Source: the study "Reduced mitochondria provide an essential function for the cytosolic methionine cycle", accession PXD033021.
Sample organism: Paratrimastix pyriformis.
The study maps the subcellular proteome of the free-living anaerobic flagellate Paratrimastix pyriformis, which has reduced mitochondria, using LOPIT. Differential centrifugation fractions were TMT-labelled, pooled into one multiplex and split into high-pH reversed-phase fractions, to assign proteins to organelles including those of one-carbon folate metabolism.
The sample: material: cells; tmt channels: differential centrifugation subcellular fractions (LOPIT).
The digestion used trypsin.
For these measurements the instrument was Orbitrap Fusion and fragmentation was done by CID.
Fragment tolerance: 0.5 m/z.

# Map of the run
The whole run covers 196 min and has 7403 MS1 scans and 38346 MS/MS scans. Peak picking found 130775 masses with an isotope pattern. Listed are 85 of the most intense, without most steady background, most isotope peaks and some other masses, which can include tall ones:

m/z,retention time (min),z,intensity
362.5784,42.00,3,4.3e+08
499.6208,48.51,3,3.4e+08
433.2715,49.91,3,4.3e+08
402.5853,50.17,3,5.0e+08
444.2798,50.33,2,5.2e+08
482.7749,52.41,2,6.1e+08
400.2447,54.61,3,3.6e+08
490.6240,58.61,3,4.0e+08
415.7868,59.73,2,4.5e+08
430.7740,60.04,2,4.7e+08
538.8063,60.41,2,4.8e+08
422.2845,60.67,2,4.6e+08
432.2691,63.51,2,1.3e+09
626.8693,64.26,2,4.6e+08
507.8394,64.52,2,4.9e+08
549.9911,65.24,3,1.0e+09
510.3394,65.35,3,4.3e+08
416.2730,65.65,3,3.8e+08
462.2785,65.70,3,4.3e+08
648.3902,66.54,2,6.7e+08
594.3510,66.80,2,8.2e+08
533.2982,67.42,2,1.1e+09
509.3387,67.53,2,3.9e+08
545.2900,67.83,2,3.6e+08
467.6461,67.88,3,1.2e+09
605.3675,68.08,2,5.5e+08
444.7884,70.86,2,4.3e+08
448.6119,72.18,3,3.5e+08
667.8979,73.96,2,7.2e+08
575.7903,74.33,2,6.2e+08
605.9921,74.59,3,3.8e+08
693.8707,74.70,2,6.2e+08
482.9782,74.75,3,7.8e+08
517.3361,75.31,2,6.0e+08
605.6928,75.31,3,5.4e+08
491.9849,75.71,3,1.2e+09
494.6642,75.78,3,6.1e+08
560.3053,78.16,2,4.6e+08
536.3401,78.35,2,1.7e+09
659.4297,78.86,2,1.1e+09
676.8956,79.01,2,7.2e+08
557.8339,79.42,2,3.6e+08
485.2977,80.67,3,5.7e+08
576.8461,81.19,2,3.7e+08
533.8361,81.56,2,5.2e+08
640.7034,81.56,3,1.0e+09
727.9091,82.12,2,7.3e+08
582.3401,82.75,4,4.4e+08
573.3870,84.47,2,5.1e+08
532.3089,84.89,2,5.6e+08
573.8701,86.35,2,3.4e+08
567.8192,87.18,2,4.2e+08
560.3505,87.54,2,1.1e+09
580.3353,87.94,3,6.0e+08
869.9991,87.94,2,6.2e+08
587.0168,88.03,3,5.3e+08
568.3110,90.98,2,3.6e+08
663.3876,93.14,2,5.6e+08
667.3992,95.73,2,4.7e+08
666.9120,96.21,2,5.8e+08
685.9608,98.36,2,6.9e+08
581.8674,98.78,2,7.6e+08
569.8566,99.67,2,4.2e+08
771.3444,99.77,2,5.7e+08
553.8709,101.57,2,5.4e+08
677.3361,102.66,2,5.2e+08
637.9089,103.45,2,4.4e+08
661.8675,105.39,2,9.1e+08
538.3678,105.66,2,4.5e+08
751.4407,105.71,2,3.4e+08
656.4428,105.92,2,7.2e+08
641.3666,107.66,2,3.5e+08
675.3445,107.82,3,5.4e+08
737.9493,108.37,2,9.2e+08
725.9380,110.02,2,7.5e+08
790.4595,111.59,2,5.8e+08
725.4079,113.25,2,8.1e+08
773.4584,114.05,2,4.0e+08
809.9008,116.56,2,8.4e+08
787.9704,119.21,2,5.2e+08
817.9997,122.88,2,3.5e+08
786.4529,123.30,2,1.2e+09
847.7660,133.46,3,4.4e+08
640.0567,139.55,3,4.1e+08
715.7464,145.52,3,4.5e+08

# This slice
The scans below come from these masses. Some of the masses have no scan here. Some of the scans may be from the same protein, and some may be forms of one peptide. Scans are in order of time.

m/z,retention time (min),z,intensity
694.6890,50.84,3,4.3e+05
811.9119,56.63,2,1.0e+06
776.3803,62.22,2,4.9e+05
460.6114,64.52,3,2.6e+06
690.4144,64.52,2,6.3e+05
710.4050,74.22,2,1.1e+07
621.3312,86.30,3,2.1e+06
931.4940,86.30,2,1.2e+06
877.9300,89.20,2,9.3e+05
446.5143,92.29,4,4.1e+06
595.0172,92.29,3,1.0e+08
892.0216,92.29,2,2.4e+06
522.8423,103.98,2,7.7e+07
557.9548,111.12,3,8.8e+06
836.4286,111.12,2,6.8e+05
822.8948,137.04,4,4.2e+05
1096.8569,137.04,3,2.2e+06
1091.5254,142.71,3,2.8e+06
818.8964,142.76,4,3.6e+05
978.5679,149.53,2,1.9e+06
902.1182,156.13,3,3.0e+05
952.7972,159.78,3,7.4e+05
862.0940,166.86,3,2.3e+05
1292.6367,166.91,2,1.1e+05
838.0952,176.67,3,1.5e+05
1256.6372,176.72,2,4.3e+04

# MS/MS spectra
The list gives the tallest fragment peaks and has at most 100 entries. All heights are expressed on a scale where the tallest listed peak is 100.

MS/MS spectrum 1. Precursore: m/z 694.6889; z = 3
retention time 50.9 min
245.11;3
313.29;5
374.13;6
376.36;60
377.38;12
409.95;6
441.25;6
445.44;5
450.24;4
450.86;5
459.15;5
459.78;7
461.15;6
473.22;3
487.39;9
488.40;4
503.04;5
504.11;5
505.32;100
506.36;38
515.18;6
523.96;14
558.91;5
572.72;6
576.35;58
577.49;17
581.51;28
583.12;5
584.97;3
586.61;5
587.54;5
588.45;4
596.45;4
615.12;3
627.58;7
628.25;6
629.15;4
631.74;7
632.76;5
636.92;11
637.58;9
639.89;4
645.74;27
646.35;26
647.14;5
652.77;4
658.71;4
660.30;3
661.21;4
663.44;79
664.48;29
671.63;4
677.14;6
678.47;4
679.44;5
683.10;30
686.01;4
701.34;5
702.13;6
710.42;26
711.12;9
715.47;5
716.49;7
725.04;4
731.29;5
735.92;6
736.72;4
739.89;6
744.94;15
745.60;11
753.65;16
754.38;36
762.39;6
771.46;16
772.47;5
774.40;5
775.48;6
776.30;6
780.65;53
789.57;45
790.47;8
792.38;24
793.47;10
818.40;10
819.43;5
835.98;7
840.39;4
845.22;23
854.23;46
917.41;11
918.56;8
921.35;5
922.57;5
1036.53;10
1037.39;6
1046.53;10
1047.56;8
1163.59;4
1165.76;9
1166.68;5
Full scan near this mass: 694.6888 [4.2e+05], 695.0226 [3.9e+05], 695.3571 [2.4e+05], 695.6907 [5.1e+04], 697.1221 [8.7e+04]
Annotation: [(376.36, "y1"), (505.32, "y2"), (576.35, "y3"), (663.44, "y4"), (792.38, "y5"), (1036.53, "y7"), (818.40, "b5"), (917.41, "b6"), (1046.53, "b7"), (523.96, "b7^2"), (581.51, "b8^2"), (645.74, "b9^2"), (710.42, "b10^2"), (753.65, "b11^2"), (789.57, "b12^2"), (854.23, "b13^2"), (487.39, "y2-H2O"), (774.40, "y5-H2O"), (636.92, "b9-H2O^2"), (744.94, "b11-H2O^2"), (780.65, "b12-H2O^2"), (377.38, "y1 M+1"), (488.40, "y2-H2O M+1"), (506.36, "y2 M+1"), (577.49, "y3 M+1"), (664.48, "y4 M+1"), (793.47, "y5 M+1"), (819.43, "b5 M+1"), (918.56, "b6 M+1"), (1037.39, "y7 M+1"), (1047.56, "b7 M+1")]
Sequence: TTEK[+229.1629]EVEDEESAEK[+229.1629] (confident, 99%)

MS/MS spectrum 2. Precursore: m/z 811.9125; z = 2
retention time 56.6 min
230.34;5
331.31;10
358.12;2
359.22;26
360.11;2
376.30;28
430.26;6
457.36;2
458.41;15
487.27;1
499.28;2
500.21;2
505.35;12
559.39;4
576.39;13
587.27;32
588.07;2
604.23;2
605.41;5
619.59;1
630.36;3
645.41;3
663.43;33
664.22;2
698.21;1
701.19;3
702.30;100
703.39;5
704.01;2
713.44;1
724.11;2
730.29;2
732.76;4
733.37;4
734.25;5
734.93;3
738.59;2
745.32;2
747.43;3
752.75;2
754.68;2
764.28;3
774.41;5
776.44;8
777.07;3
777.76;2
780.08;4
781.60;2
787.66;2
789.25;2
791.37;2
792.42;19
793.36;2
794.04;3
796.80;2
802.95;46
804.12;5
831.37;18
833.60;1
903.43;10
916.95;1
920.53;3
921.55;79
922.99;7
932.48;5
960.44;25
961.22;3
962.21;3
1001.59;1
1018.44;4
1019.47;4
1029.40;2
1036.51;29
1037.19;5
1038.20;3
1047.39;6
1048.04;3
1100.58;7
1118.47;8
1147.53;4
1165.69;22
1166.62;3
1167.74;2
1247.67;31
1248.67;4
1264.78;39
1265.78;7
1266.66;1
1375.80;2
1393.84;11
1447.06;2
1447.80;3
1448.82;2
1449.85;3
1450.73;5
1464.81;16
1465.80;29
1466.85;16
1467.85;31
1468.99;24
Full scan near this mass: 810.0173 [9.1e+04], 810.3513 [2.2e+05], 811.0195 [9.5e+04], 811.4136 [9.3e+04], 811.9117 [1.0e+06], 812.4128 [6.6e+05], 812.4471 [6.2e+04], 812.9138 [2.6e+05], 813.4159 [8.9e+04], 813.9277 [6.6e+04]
Relative to scan 1, this peptide measures about 459.23 Da lighter. The peaks in common include scan 1's y1, y2, y3, y4, y5 and y7. Moved by the same mass: that scan's b5 to 359.22 (b1 here), b6 to 458.41 (b2 here), b7 to 587.27 (b3 here).
Annotation: [(376.30, "y1"), (505.35, "y2"), (576.39, "y3"), (663.43, "y4"), (792.42, "y5"), (921.55, "y6"), (1036.51, "y7"), (1165.69, "y8"), (1264.78, "y9"), (359.22, "b1"), (458.41, "b2"), (587.27, "b3"), (702.30, "b4"), (831.37, "b5"), (960.44, "b6"), (1047.39, "b7"), (1118.47, "b8"), (1247.67, "b9"), (645.41, "y4-H2O"), (774.41, "y5-H2O"), (903.43, "y6-H2O"), (1018.44, "y7-H2O"), (1147.53, "y8-H2O"), (1029.40, "b7-H2O"), (1100.58, "b8-H2O"), (331.31, "a1"), (430.26, "a2"), (932.48, "a6"), (802.95, "p-H2O^2"), (360.11, "b1 M+1"), (703.39, "b4 M+1"), (793.36, "y5 M+1"), (1166.62, "y8 M+1"), (1248.67, "b9 M+1"), (1265.78, "y9 M+1")]
Sequence: [+229.1629]-EVEDEESAEK[+229.1629] (confident, 99%)

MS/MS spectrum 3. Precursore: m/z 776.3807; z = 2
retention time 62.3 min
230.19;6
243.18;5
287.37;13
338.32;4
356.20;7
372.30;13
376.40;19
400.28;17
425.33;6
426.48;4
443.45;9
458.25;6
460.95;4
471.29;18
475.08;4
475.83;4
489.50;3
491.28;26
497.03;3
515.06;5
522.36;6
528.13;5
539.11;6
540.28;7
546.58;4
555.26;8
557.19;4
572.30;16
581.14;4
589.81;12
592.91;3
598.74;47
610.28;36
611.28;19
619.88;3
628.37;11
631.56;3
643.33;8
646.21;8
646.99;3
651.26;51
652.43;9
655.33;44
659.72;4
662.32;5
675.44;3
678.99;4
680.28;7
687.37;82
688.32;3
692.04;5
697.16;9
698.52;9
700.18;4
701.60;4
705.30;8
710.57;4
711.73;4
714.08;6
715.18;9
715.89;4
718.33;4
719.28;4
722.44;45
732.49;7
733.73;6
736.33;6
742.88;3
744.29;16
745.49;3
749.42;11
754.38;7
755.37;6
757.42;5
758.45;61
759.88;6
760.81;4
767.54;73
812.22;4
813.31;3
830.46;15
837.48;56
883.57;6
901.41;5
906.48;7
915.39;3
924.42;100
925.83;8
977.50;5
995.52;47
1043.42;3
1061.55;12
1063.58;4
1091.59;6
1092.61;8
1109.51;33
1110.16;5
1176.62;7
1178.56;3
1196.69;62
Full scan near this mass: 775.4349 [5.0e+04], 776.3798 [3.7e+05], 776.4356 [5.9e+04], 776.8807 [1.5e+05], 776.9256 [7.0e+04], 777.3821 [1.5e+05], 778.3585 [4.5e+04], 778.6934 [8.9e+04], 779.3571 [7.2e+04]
Annotation: [(376.40, "y1"), (491.28, "y2"), (651.26, "y3"), (722.44, "y4"), (837.48, "y5"), (924.42, "y6"), (995.52, "y7"), (1109.51, "y8"), (555.26, "y8^2"), (1196.69, "y9"), (598.74, "y9^2"), (655.33, "y10^2"), (243.18, "b2"), (356.20, "b3"), (443.45, "b4"), (628.37, "b6"), (715.18, "b7"), (830.46, "b8"), (901.41, "b9"), (1061.55, "b10"), (1176.62, "b11"), (705.30, "y4-NH3"), (906.48, "y6-H2O"), (977.50, "y7-H2O"), (1091.59, "y8-H2O"), (1092.61, "y8-NH3"), (1178.56, "y9-H2O"), (589.81, "y9-H2O^2"), (338.32, "b3-H2O"), (425.33, "b4-H2O"), (540.28, "b5-NH3"), (698.52, "b7-NH3"), (883.57, "b9-H2O"), (1043.42, "b10-H2O"), (767.54, "p-H2O^2"), (652.43, "y3 M+1")]
Sequence: ELISNASDAC[+57.0215]DK[+229.1629] (confident, 99%)

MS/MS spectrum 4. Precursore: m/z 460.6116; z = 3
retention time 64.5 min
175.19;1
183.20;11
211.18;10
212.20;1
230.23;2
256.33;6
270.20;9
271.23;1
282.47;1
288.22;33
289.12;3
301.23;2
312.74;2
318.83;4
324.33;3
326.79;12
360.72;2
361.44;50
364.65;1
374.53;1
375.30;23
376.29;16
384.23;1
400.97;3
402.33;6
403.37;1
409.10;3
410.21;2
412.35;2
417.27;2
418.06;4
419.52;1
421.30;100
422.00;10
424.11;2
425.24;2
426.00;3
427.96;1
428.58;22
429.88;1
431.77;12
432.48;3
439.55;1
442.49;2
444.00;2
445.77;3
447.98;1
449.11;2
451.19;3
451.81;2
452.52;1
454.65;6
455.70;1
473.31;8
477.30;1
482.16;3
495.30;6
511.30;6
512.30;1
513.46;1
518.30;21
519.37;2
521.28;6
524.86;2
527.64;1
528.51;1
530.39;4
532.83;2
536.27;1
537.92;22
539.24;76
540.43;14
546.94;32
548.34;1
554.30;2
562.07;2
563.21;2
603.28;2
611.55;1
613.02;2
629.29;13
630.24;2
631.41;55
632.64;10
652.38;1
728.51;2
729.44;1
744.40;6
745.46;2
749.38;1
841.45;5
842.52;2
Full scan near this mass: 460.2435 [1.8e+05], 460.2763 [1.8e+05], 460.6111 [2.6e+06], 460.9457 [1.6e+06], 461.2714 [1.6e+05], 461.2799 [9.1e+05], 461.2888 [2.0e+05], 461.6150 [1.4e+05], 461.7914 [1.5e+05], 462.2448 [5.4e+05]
Annotation: [(288.22, "y2"), (417.27, "y3"), (518.30, "y4"), (631.41, "y5"), (744.40, "y6"), (841.45, "y7"), (421.30, "y7^2"), (301.23, "b1"), (402.33, "b2"), (539.24, "b3"), (375.30, "b5^2"), (431.77, "b6^2"), (546.94, "b8^2"), (521.28, "b3-H2O"), (537.92, "b8-H2O^2"), (511.30, "a3"), (270.20, "y2-H2O or b3^2"), (403.37, "b2 M+1"), (519.37, "y4 M+1"), (745.46, "y6 M+1"), (842.52, "y7 M+1")]
Sequence: [+229.1629]-ATHPIITELR (confident, 99%)

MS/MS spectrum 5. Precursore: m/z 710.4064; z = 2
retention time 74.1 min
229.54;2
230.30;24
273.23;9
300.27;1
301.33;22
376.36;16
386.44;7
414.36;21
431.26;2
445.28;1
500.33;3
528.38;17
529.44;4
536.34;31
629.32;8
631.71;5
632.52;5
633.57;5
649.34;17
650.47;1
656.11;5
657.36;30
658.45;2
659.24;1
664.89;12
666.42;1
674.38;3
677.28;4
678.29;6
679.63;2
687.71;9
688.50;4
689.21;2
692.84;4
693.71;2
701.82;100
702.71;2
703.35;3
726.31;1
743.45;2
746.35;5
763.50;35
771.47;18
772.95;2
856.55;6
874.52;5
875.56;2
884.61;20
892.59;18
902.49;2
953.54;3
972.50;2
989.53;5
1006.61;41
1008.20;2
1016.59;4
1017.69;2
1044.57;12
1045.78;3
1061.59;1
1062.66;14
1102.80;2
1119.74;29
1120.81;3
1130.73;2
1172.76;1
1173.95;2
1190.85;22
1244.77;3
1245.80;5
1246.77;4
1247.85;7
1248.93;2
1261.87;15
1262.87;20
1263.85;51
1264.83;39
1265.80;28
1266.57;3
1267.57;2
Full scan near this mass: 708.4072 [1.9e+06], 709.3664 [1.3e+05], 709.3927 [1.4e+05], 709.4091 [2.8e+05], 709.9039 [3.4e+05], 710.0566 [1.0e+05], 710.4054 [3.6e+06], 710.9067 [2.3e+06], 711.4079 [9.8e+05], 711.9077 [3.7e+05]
Annotation: [(376.36, "y1"), (536.34, "y2"), (649.34, "y3"), (763.50, "y4"), (892.59, "y5"), (1006.61, "y6"), (1119.74, "y7"), (301.33, "b1"), (414.36, "b2"), (528.38, "b3"), (657.36, "b4"), (771.47, "b5"), (884.61, "b6"), (1044.57, "b7"), (632.52, "y3-NH3"), (874.52, "y5-H2O"), (989.53, "y6-NH3"), (273.23, "a1"), (386.44, "a2"), (500.33, "a3"), (743.45, "a5"), (856.55, "a6"), (1016.59, "a7"), (701.82, "p-H2O^2"), (529.44, "b3 M+1"), (650.47, "y3 M+1"), (658.45, "b4 M+1"), (1120.81, "y7 M+1")]
Sequence: [+229.1629]-ALNENLC[+57.0215]K[+229.1629] (confident, 99%)

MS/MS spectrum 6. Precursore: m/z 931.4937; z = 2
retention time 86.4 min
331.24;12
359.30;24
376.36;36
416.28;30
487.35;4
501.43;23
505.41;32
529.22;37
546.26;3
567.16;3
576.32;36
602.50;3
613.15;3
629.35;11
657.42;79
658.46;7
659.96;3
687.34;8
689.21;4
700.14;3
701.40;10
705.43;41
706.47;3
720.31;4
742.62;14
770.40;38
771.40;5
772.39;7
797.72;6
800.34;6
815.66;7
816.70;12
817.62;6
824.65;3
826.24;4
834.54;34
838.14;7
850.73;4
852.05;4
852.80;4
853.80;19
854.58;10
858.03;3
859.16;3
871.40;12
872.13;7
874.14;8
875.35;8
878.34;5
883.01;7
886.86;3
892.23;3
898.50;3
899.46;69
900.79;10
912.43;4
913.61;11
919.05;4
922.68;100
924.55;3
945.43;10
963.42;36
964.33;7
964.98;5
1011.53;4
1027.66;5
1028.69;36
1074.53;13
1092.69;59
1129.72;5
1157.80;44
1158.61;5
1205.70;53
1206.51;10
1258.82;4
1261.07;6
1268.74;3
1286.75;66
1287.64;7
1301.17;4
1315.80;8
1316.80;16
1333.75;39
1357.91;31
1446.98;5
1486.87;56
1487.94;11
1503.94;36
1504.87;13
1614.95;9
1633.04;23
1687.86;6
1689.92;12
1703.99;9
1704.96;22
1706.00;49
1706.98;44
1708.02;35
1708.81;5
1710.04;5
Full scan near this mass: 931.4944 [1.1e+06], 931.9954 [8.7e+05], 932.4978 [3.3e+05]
Annotation: [(376.36, "y1"), (505.41, "y2"), (576.32, "y3"), (705.43, "y4"), (834.54, "y5"), (963.42, "y6"), (1092.69, "y7"), (1205.70, "y8"), (1333.75, "y9"), (1446.98, "y10"), (1503.94, "y11"), (359.30, "b1"), (416.28, "b2"), (529.22, "b3"), (657.42, "b4"), (770.40, "b5"), (899.46, "b6"), (1028.69, "b7"), (1157.80, "b8"), (1286.75, "b9"), (1357.91, "b10"), (1486.87, "b11"), (487.35, "y2-H2O"), (945.43, "y6-H2O"), (1074.53, "y7-H2O"), (1315.80, "y9-H2O"), (1316.80, "y9-NH3"), (1011.53, "b7-NH3"), (1268.74, "b9-H2O"), (331.24, "a1"), (501.43, "a3"), (629.35, "a4"), (742.62, "a5"), (1129.72, "a8"), (1258.82, "a9"), (922.68, "p-H2O^2"), (658.46, "b4 M+1"), (706.47, "y4 M+1"), (771.40, "b5 M+1"), (964.33, "y6 M+1"), (1158.61, "b8 M+1"), (1206.51, "y8 M+1"), (1287.64, "b9 M+1"), (1487.94, "b11 M+1"), (1504.87, "y11 M+1")]
Sequence: [+229.1629]-EGLQLEEEEAEK[+229.1629] (confident, 99%)

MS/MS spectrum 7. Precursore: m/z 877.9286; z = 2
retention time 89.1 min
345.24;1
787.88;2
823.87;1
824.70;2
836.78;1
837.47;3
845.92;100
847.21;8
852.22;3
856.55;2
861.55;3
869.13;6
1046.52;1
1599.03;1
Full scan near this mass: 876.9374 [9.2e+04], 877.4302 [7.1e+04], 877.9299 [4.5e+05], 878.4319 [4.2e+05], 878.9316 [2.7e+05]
Annotation: [(345.24, "b1"), (869.13, "p-H2O^2")]
Sequence: [+229.1629]-DNSMFSYM[+15.9949]ASK[+229.1629] (possible, 55%); else [+229.1629]-DNSM[+15.9949]FSYMASK[+229.1629] (unlikely, 5%)
Localization is not certain.

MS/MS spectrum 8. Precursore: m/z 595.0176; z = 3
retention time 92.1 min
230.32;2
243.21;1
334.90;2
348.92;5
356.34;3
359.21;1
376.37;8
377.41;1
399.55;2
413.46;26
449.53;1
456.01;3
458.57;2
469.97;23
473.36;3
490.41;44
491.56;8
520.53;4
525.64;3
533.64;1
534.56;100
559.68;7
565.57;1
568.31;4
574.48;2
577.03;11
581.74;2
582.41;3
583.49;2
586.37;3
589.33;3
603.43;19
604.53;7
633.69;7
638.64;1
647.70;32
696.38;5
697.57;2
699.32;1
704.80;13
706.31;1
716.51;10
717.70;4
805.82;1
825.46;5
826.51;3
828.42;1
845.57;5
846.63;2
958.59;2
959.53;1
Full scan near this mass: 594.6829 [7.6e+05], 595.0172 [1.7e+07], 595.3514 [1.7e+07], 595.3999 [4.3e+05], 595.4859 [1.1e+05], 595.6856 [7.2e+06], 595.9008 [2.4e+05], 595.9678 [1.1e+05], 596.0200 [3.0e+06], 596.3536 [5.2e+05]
Annotation: [(376.37, "y1"), (490.41, "y2"), (603.43, "y3"), (716.51, "y4"), (845.57, "y5"), (696.38, "b4"), (348.92, "b4^2"), (825.46, "b5"), (413.46, "b5^2"), (469.97, "b6^2"), (534.56, "b7^2"), (647.70, "b9^2"), (704.80, "b10^2"), (473.36, "y2-NH3"), (586.37, "y3-NH3"), (377.41, "y1 M+1"), (491.56, "y2 M+1"), (604.53, "y3 M+1"), (697.57, "b4 M+1"), (717.70, "y4 M+1"), (826.51, "b5 M+1"), (846.63, "y5 M+1")]
Sequence: [+229.1629]-EVTHELELINK[+229.1629] (confident, 99%)

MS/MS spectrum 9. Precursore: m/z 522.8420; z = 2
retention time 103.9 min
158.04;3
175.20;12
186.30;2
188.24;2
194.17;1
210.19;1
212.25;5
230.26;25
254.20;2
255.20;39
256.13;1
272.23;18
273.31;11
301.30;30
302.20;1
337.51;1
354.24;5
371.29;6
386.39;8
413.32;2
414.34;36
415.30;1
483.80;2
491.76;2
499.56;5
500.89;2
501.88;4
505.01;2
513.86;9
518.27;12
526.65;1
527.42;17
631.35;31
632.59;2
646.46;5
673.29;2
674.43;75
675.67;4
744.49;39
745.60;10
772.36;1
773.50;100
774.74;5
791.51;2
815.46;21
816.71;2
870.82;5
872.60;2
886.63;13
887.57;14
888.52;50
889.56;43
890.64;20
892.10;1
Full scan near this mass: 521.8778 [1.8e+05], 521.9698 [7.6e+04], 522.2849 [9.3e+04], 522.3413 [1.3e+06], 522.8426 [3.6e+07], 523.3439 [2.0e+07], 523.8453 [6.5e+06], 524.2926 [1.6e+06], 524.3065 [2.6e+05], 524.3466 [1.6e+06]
Annotation: [(175.20, "y1"), (272.23, "y2"), (371.29, "y3"), (518.27, "y4"), (631.35, "y5"), (744.49, "y6"), (301.30, "b1"), (414.34, "b2"), (527.42, "b3"), (674.43, "b4"), (773.50, "b5"), (255.20, "y2-NH3"), (354.24, "y3-NH3"), (386.39, "a2"), (499.56, "a3"), (646.46, "a4"), (513.86, "p-H2O^2"), (415.30, "b2 M+1"), (745.60, "y6 M+1")]
Sequence: [+229.1629]-AILFVPR (confident, 99%)

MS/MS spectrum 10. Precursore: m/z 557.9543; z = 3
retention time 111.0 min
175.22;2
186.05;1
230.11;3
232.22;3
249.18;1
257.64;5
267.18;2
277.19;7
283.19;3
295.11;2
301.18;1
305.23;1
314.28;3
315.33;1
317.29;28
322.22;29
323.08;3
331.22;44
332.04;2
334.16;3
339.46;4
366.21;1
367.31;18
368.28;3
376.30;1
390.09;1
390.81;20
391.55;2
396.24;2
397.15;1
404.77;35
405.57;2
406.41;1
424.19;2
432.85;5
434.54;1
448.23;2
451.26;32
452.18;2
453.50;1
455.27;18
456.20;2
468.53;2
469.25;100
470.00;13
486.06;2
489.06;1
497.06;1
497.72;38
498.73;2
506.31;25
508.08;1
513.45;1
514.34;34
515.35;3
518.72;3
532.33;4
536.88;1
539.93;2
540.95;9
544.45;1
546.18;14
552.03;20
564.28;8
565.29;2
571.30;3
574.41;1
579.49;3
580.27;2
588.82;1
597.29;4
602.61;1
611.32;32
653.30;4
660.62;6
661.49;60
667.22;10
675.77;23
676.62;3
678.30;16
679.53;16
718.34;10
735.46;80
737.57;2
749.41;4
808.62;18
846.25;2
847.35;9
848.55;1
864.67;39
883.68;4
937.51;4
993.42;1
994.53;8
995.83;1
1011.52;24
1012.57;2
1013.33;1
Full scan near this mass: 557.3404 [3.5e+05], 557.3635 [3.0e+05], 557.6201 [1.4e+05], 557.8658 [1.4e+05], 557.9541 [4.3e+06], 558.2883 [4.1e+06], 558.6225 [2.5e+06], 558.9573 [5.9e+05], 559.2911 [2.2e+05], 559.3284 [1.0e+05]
Annotation: [(175.22, "y1"), (322.22, "y2"), (451.26, "y3"), (564.28, "y4"), (678.30, "y5"), (735.46, "y6"), (864.67, "y7"), (432.85, "y7^2"), (1011.52, "y8"), (506.31, "y8^2"), (653.30, "y10^2"), (367.31, "b1"), (514.34, "b2"), (661.49, "b3"), (331.22, "b3^2"), (808.62, "b4"), (404.77, "b4^2"), (937.51, "b5"), (469.25, "b5^2"), (994.53, "b6"), (497.72, "b6^2"), (611.32, "b8^2"), (675.77, "b9^2"), (749.41, "b10^2"), (552.03, "p-H2O^3"), (452.18, "y3 M+1"), (515.35, "b2 M+1"), (565.29, "y4 M+1"), (1012.57, "y8 M+1")]
Sequence: [+229.1629]-HFFFEGNLEFR (confident, 99%)

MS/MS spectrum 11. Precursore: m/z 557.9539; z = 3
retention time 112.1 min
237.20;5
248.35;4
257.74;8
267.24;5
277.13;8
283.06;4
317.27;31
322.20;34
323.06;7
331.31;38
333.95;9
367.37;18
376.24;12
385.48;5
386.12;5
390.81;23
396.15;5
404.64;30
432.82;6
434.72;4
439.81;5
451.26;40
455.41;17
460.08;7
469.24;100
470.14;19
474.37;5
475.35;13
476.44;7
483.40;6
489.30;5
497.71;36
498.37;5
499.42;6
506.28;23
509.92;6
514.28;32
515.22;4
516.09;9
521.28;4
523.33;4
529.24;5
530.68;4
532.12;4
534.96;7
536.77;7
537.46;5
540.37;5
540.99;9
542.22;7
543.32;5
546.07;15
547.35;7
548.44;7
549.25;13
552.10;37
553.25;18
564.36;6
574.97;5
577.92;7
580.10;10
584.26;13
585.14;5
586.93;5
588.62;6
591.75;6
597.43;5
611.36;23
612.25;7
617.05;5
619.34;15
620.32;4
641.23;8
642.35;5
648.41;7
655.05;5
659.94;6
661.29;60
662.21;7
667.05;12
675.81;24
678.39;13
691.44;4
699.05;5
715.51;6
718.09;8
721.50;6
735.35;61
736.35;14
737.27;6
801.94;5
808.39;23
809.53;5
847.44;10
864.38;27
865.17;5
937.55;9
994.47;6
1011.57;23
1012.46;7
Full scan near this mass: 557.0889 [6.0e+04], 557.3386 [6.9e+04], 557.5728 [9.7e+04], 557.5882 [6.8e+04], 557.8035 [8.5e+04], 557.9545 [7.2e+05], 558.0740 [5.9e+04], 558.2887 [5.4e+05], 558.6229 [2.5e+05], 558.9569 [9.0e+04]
Same precursor as scan 10. Shared peaks include scan 10's y2, y3, y4, y5, y6, y7, y8 and y8^2.
Annotation: [(322.20, "y2"), (451.26, "y3"), (564.36, "y4"), (678.39, "y5"), (735.35, "y6"), (864.38, "y7"), (1011.57, "y8"), (506.28, "y8^2"), (580.10, "y9^2"), (514.28, "b2"), (661.29, "b3"), (331.31, "b3^2"), (808.39, "b4"), (404.64, "b4^2"), (937.55, "b5"), (469.24, "b5^2"), (994.47, "b6"), (497.71, "b6^2"), (611.36, "b8^2"), (675.81, "b9^2"), (667.05, "b9-H2O^2"), (552.10, "p-H2O^3"), (515.22, "b2 M+1"), (662.21, "b3 M+1"), (736.35, "y6 M+1"), (809.53, "b4 M+1"), (1012.46, "y8 M+1")]
Sequence: [+229.1629]-HFFFEGNLEFR (confident, 99%)

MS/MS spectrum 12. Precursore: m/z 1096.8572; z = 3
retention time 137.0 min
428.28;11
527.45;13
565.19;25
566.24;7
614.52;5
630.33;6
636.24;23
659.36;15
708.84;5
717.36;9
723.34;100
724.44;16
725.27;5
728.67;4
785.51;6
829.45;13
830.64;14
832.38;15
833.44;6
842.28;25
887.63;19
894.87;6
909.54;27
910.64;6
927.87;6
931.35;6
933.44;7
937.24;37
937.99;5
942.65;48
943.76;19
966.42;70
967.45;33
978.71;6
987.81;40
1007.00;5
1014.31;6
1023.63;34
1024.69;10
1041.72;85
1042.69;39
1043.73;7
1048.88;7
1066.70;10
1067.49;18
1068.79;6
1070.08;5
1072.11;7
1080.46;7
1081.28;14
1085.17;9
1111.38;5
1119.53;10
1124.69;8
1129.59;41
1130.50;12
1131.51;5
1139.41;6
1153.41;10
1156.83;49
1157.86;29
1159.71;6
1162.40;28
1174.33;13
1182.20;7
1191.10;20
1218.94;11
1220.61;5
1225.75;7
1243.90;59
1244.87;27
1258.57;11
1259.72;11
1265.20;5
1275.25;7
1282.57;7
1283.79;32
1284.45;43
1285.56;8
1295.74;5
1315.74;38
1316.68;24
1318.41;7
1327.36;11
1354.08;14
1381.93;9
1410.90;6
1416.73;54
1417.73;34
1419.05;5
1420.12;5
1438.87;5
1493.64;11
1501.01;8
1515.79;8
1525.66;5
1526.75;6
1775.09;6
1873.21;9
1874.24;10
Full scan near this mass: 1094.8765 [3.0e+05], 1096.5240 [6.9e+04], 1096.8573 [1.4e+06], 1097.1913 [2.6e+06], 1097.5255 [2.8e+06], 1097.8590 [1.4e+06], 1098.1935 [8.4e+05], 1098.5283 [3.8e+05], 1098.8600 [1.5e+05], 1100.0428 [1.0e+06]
Annotation: [(565.19, "y4"), (636.24, "y5"), (723.34, "y6"), (909.54, "y7"), (966.42, "y8"), (1129.59, "y9"), (1258.57, "y10"), (1315.74, "y11"), (1416.73, "y12"), (708.84, "y12^2"), (1515.79, "y13"), (894.87, "y15^2"), (1023.63, "y17^2"), (1124.69, "y19^2"), (1174.33, "y20^2"), (1381.93, "y24^2"), (428.28, "b2"), (527.45, "b3"), (614.52, "b4"), (728.67, "b5"), (829.45, "b6"), (942.65, "b7"), (1041.72, "b8"), (1156.83, "b9"), (1243.90, "b10"), (1501.01, "b12"), (887.63, "b14^2"), (1873.21, "b15"), (937.24, "b15^2"), (987.81, "b16^2"), (1162.40, "b19^2"), (1283.79, "b21^2"), (1327.36, "b22^2"), (1493.64, "b25^2"), (1225.75, "b10-H2O"), (978.71, "b16-H2O^2"), (1153.41, "b19-H2O^2"), (1318.41, "b22-H2O^2"), (1410.90, "b24-H2O^2"), (566.24, "y4 M+1"), (724.44, "y6 M+1"), (910.64, "y7 M+1"), (943.76, "b7 M+1"), (967.45, "y8 M+1"), (1042.69, "b8 M+1"), (1130.50, "y9 M+1"), (1157.86, "b9 M+1"), (1244.87, "b10 M+1"), (1316.68, "y11 M+1"), (1417.73, "y12 M+1"), (1874.24, "b15 M+1")]
Sequence: [+229.1629]-VVVSNTLVDSPC[+57.0215]C[+57.0215]LVTGEYGWSANM[+15.9949]ER (confident, 99%)

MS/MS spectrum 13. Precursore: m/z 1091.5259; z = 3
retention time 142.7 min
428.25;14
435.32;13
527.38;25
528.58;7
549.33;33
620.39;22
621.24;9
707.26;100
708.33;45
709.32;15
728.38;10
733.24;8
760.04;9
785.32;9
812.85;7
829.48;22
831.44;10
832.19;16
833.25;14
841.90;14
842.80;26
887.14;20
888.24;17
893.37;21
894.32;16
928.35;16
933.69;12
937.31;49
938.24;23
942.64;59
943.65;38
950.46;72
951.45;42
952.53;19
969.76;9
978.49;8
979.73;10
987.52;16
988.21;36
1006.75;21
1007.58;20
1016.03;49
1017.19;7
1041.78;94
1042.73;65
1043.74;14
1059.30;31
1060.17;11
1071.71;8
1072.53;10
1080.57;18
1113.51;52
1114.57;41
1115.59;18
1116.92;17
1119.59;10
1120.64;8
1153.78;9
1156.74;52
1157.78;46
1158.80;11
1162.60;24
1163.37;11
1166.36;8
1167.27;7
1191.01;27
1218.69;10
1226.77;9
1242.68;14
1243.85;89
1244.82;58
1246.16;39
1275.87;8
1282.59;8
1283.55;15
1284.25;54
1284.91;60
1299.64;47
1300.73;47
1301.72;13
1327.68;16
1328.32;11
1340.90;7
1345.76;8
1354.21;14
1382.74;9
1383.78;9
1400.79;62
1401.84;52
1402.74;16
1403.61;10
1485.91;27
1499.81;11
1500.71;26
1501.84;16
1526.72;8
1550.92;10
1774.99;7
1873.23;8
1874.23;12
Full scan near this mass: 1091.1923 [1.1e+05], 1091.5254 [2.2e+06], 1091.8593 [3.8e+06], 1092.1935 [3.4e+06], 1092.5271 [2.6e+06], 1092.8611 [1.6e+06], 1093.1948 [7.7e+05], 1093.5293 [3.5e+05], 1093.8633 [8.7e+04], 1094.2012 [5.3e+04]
Compared with scan 12, this peptide measures about 15.99 Da lighter. Recurring here: scan 12's b7, b8, b9, b10, b12, b15^2, b16^2 and b21^2. Moved by the same mass: scan 12's y4 to 549.33, y5 to 620.39, y6 to 707.26, y7 to 893.37, y8 to 950.46.
Annotation: [(435.32, "y3"), (549.33, "y4"), (620.39, "y5"), (707.26, "y6"), (893.37, "y7"), (950.46, "y8"), (1113.51, "y9"), (1242.68, "y10"), (1299.64, "y11"), (1400.79, "y12"), (1499.81, "y13"), (887.14, "y15^2"), (1059.30, "y18^2"), (1166.36, "y20^2"), (527.38, "b3"), (728.38, "b5"), (829.48, "b6"), (942.64, "b7"), (1041.78, "b8"), (1156.74, "b9"), (1243.85, "b10"), (1340.90, "b11"), (1500.71, "b12"), (937.31, "b15^2"), (987.52, "b16^2"), (1080.57, "b18^2"), (1283.55, "b21^2"), (1282.59, "y11-NH3"), (1226.77, "b10-NH3"), (1071.71, "b18-H2O^2"), (621.24, "y5 M+1"), (708.33, "y6 M+1"), (943.65, "b7 M+1"), (951.45, "y8 M+1"), (1042.73, "b8 M+1"), (1114.57, "y9 M+1"), (1157.78, "b9 M+1"), (1244.82, "b10 M+1"), (1300.73, "y11 M+1"), (1401.84, "y12 M+1"), (1501.84, "b12 M+1")]
Sequence: [+229.1629]-VVVSNTLVDSPC[+57.0215]C[+57.0215]LVTGEYGWSANMER (confident, 99%)

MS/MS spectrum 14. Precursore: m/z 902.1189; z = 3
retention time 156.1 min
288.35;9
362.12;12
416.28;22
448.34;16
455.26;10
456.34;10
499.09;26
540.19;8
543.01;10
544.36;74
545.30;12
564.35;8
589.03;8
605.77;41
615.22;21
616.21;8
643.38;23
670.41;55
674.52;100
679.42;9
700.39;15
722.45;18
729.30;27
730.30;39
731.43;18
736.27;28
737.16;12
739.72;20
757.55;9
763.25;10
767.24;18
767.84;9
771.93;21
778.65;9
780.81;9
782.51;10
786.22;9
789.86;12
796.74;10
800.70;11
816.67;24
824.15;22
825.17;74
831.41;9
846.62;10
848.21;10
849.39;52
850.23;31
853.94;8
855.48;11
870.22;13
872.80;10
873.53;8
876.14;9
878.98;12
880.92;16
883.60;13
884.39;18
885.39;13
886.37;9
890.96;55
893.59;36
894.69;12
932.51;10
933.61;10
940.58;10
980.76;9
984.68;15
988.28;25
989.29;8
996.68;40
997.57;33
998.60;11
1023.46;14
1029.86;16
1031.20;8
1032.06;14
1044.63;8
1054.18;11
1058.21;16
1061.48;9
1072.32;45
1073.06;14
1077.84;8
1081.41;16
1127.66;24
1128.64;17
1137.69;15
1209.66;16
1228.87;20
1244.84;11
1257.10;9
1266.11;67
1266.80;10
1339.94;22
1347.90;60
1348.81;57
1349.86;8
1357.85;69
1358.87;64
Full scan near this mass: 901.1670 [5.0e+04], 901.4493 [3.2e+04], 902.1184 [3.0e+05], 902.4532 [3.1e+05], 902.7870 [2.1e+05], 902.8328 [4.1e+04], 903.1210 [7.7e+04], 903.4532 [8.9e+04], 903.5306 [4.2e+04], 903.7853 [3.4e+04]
Annotation: [(288.35, "y2"), (416.28, "y3"), (544.36, "y4"), (643.38, "y5"), (730.30, "y6"), (893.59, "y7"), (1137.69, "y9"), (1347.90, "y11"), (674.52, "y11^2"), (849.39, "b5"), (996.68, "b6"), (1127.66, "b7"), (1228.87, "b8"), (1357.85, "b9"), (988.28, "b14^2"), (1081.41, "b16^2"), (1266.11, "b19^2"), (831.41, "b5-H2O"), (1072.32, "b16-H2O^2"), (545.30, "y4 M+1"), (731.43, "y6 M+1"), (850.23, "b5 M+1"), (894.69, "y7 M+1"), (1128.64, "b7 M+1"), (1348.81, "y11 M+1"), (1358.87, "b9 M+1")]
Sequence: [+229.1629]-DYEVLFMTEPIDEYSVQQLR (confident, 99%)

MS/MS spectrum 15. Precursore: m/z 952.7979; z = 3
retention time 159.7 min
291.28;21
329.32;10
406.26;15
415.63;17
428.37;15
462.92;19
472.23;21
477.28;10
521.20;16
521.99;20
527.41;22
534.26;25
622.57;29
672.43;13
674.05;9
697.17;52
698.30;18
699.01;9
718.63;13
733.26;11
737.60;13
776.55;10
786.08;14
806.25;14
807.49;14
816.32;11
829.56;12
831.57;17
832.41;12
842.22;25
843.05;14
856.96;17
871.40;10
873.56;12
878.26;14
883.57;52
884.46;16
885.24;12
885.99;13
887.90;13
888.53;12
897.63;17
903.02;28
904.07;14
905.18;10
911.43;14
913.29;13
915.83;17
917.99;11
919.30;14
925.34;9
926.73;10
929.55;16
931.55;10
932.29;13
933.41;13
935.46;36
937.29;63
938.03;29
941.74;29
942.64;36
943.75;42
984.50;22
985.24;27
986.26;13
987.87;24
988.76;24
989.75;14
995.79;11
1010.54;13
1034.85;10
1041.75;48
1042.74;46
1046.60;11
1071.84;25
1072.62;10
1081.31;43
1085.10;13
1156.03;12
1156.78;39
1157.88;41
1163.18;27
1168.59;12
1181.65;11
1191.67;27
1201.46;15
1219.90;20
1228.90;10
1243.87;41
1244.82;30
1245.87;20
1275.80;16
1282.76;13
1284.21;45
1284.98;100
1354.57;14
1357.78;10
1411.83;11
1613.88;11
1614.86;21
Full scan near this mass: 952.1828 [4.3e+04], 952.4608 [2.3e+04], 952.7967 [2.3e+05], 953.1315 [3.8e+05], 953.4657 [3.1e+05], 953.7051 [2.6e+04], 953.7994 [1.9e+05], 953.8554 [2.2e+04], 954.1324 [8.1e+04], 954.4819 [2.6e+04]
Relative to scan 13, the neutral mass is about 416.18 Da lighter. Shared peaks include scan 13's b3, b6, b7, b8, b9, b10, b15^2 and b16^2. Moved by the same mass: scan 13's y6 to 291.28 (y3 here), y7 to 477.28 (y4 here), y8 to 534.26 (y5 here), y9 to 697.17 (y6 here), y11 to 883.57 (y8 here).
Annotation: [(291.28, "y3"), (477.28, "y4"), (534.26, "y5"), (697.17, "y6"), (883.57, "y8"), (984.50, "y9"), (1613.88, "y14"), (329.32, "b1"), (428.37, "b2"), (527.41, "b3"), (829.56, "b6"), (942.64, "b7"), (1041.75, "b8"), (1156.78, "b9"), (1243.87, "b10"), (937.29, "b15^2"), (987.87, "b16^2"), (698.30, "y6 M+1"), (884.46, "y8 M+1"), (1244.82, "b10 M+1")]
Sequence: [+229.1629]-VVVSNTLVDSPC[+57.0215]C[+57.0215]LVTGEYGWSAN (confident, 99%)

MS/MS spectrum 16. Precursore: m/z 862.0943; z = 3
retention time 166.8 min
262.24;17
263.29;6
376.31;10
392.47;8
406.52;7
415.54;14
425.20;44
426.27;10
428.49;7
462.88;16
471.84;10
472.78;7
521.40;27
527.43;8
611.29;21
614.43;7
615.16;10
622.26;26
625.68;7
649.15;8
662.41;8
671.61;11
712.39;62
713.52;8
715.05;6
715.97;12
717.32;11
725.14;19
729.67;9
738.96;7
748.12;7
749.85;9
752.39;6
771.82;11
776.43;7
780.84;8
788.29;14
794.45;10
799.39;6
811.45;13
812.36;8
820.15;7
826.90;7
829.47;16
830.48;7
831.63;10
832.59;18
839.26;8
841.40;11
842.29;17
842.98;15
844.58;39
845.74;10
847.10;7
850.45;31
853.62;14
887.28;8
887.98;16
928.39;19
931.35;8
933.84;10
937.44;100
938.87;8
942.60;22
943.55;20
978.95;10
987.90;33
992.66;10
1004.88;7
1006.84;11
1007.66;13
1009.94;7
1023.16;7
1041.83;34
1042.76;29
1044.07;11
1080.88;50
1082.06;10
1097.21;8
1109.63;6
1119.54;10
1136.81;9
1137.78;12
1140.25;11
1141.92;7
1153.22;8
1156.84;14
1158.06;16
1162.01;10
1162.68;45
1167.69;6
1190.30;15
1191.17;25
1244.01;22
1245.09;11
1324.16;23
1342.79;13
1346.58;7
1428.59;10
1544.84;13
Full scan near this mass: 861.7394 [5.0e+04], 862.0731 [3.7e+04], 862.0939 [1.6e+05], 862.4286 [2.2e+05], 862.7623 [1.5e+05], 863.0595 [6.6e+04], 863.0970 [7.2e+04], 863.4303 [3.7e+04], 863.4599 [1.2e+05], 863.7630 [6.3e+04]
Compared with scan 15, the neutral mass is about 272.11 Da lighter. Shared peaks include that scan's b2, b3, b6, b7, b8, b9, b15^2 and b16^2. Moved by the same mass: scan 15's y5 to 262.24 (y2 here), y6 to 425.20 (y3 here), y8 to 611.29 (y5 here), y9 to 712.39 (y6 here).
Annotation: [(262.24, "y2"), (425.20, "y3"), (611.29, "y5"), (712.39, "y6"), (811.45, "y7"), (1428.59, "y12"), (428.49, "b2"), (527.43, "b3"), (614.43, "b4"), (829.47, "b6"), (942.60, "b7"), (1041.83, "b8"), (1156.84, "b9"), (937.44, "b15^2"), (987.90, "b16^2"), (1080.88, "b18^2"), (1153.22, "b19-H2O^2"), (426.27, "y3 M+1"), (713.52, "y6 M+1"), (812.36, "y7 M+1"), (830.48, "b6 M+1")]
Sequence: [+229.1629]-VVVSNTLVDSPC[+57.0215]C[+57.0215]LVTGEYGW (confident, 99%)

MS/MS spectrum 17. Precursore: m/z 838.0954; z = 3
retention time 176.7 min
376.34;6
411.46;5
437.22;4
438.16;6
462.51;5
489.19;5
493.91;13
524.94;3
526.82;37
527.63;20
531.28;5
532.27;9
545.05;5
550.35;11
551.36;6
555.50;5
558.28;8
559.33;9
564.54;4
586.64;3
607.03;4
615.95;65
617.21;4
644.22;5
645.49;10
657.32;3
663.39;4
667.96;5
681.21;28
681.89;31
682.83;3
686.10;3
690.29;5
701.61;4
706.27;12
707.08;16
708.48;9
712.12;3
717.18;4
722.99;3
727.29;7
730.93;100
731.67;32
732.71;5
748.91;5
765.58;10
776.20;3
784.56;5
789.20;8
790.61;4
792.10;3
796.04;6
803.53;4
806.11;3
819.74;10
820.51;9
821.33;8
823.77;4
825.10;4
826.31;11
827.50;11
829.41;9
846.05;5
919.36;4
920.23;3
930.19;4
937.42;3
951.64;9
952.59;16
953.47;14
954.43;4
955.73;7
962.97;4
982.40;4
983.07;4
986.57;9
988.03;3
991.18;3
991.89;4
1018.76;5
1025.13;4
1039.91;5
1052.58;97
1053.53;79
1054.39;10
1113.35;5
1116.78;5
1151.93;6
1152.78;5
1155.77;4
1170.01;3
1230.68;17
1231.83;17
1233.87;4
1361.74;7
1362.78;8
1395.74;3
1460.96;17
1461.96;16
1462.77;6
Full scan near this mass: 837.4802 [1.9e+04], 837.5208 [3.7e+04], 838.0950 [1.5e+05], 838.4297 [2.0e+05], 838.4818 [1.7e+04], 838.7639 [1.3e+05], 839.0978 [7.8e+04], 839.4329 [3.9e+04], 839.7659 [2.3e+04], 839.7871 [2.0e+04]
Annotation: [(550.35, "y4"), (663.39, "y5"), (1052.58, "y8"), (526.82, "y8^2"), (555.50, "b3"), (986.57, "b7"), (493.91, "b7^2"), (1230.68, "b9"), (615.95, "b9^2"), (1361.74, "b10"), (681.21, "b10^2"), (730.93, "b11^2"), (532.27, "y4-H2O"), (645.49, "y5-H2O"), (1053.53, "y8 M+1"), (1231.83, "b9 M+1")]
Sequence: [+229.1629]-VLIMDNAEDMVPEYLN[+0.9840]FIR (probable, 90%)

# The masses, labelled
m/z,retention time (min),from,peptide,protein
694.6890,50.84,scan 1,TTEK[+229.1629]EVEDEESAEK[+229.1629],Heat shock cognate protein 80 (A0ABQ8UAM0)
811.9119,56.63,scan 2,[+229.1629]-EVEDEESAEK[+229.1629],Heat shock cognate protein 80 (A0ABQ8UAM0)
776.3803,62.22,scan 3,ELISNASDAC[+57.0215]DK[+229.1629],Heat shock cognate protein 80 (A0ABQ8UAM0)
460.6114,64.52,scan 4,[+229.1629]-ATHPIITELR,Heat shock cognate protein 80 (A0ABQ8UAM0)
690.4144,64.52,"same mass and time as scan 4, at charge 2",[+229.1629]-ATHPIITELR,Heat shock cognate protein 80 (A0ABQ8UAM0)
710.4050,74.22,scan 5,[+229.1629]-ALNENLC[+57.0215]K[+229.1629],Heat shock cognate protein 80 (A0ABQ8UAM0)
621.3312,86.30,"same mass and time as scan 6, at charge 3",[+229.1629]-EGLQLEEEEAEK[+229.1629],Heat shock cognate protein 80 (A0ABQ8UAM0)
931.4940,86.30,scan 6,[+229.1629]-EGLQLEEEEAEK[+229.1629],Heat shock cognate protein 80 (A0ABQ8UAM0)
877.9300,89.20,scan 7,[+229.1629]-DNSMFSYM[+15.9949]ASK[+229.1629] (uncertain),"Heat shock cognate protein 80 (A0ABQ8UAM0), if the peptide is right"
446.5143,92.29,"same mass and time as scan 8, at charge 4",[+229.1629]-EVTHELELINK[+229.1629],Heat shock cognate protein 80 (A0ABQ8UAM0)
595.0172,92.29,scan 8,[+229.1629]-EVTHELELINK[+229.1629],Heat shock cognate protein 80 (A0ABQ8UAM0)
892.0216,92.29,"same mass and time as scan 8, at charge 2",[+229.1629]-EVTHELELINK[+229.1629],Heat shock cognate protein 80 (A0ABQ8UAM0)
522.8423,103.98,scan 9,[+229.1629]-AILFVPR,Heat shock cognate protein 80 (A0ABQ8UAM0)
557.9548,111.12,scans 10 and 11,[+229.1629]-HFFFEGNLEFR,Heat shock cognate protein 80 (A0ABQ8UAM0)
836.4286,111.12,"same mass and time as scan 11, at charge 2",[+229.1629]-HFFFEGNLEFR,Heat shock cognate protein 80 (A0ABQ8UAM0)
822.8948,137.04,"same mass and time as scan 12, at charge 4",[+229.1629]-VVVSNTLVDSPC[+57.0215]C[+57.0215]LVTGEYGWSANM[+15.9949]ER,Heat shock cognate protein 80 (A0ABQ8UAM0)
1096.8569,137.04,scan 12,[+229.1629]-VVVSNTLVDSPC[+57.0215]C[+57.0215]LVTGEYGWSANM[+15.9949]ER,Heat shock cognate protein 80 (A0ABQ8UAM0)
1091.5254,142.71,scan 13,[+229.1629]-VVVSNTLVDSPC[+57.0215]C[+57.0215]LVTGEYGWSANMER,Heat shock cognate protein 80 (A0ABQ8UAM0)
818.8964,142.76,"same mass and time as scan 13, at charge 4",[+229.1629]-VVVSNTLVDSPC[+57.0215]C[+57.0215]LVTGEYGWSANMER,Heat shock cognate protein 80 (A0ABQ8UAM0)
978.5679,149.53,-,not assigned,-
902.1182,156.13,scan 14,[+229.1629]-DYEVLFMTEPIDEYSVQQLR,Heat shock cognate protein 80 (A0ABQ8UAM0)
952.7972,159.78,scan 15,[+229.1629]-VVVSNTLVDSPC[+57.0215]C[+57.0215]LVTGEYGWSAN,Heat shock cognate protein 80 (A0ABQ8UAM0)
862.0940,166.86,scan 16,[+229.1629]-VVVSNTLVDSPC[+57.0215]C[+57.0215]LVTGEYGW,Heat shock cognate protein 80 (A0ABQ8UAM0)
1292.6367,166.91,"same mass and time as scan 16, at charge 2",[+229.1629]-VVVSNTLVDSPC[+57.0215]C[+57.0215]LVTGEYGW,Heat shock cognate protein 80 (A0ABQ8UAM0)
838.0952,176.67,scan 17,[+229.1629]-VLIMDNAEDMVPEYLN[+0.9840]FIR,Heat shock cognate protein 80 (A0ABQ8UAM0)
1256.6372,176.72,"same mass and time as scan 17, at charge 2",[+229.1629]-VLIMDNAEDMVPEYLN[+0.9840]FIR,Heat shock cognate protein 80 (A0ABQ8UAM0)

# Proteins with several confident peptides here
- Scans 1, 2, 3, 4, 5, 6, 8, 9, 10, 11, 12, 13, 14, 15, 16 and 17: 14 peptides of Heat shock cognate protein 80 (PAPYR_10230, A0ABQ8UAM0). These scans cover residues 37-48, 216-229, 259-269, 305-322, 345-363, 492-511, 524-535, 543-550, 563-589 and 615-624 of its 721 residues. Scan 7 may belong here too.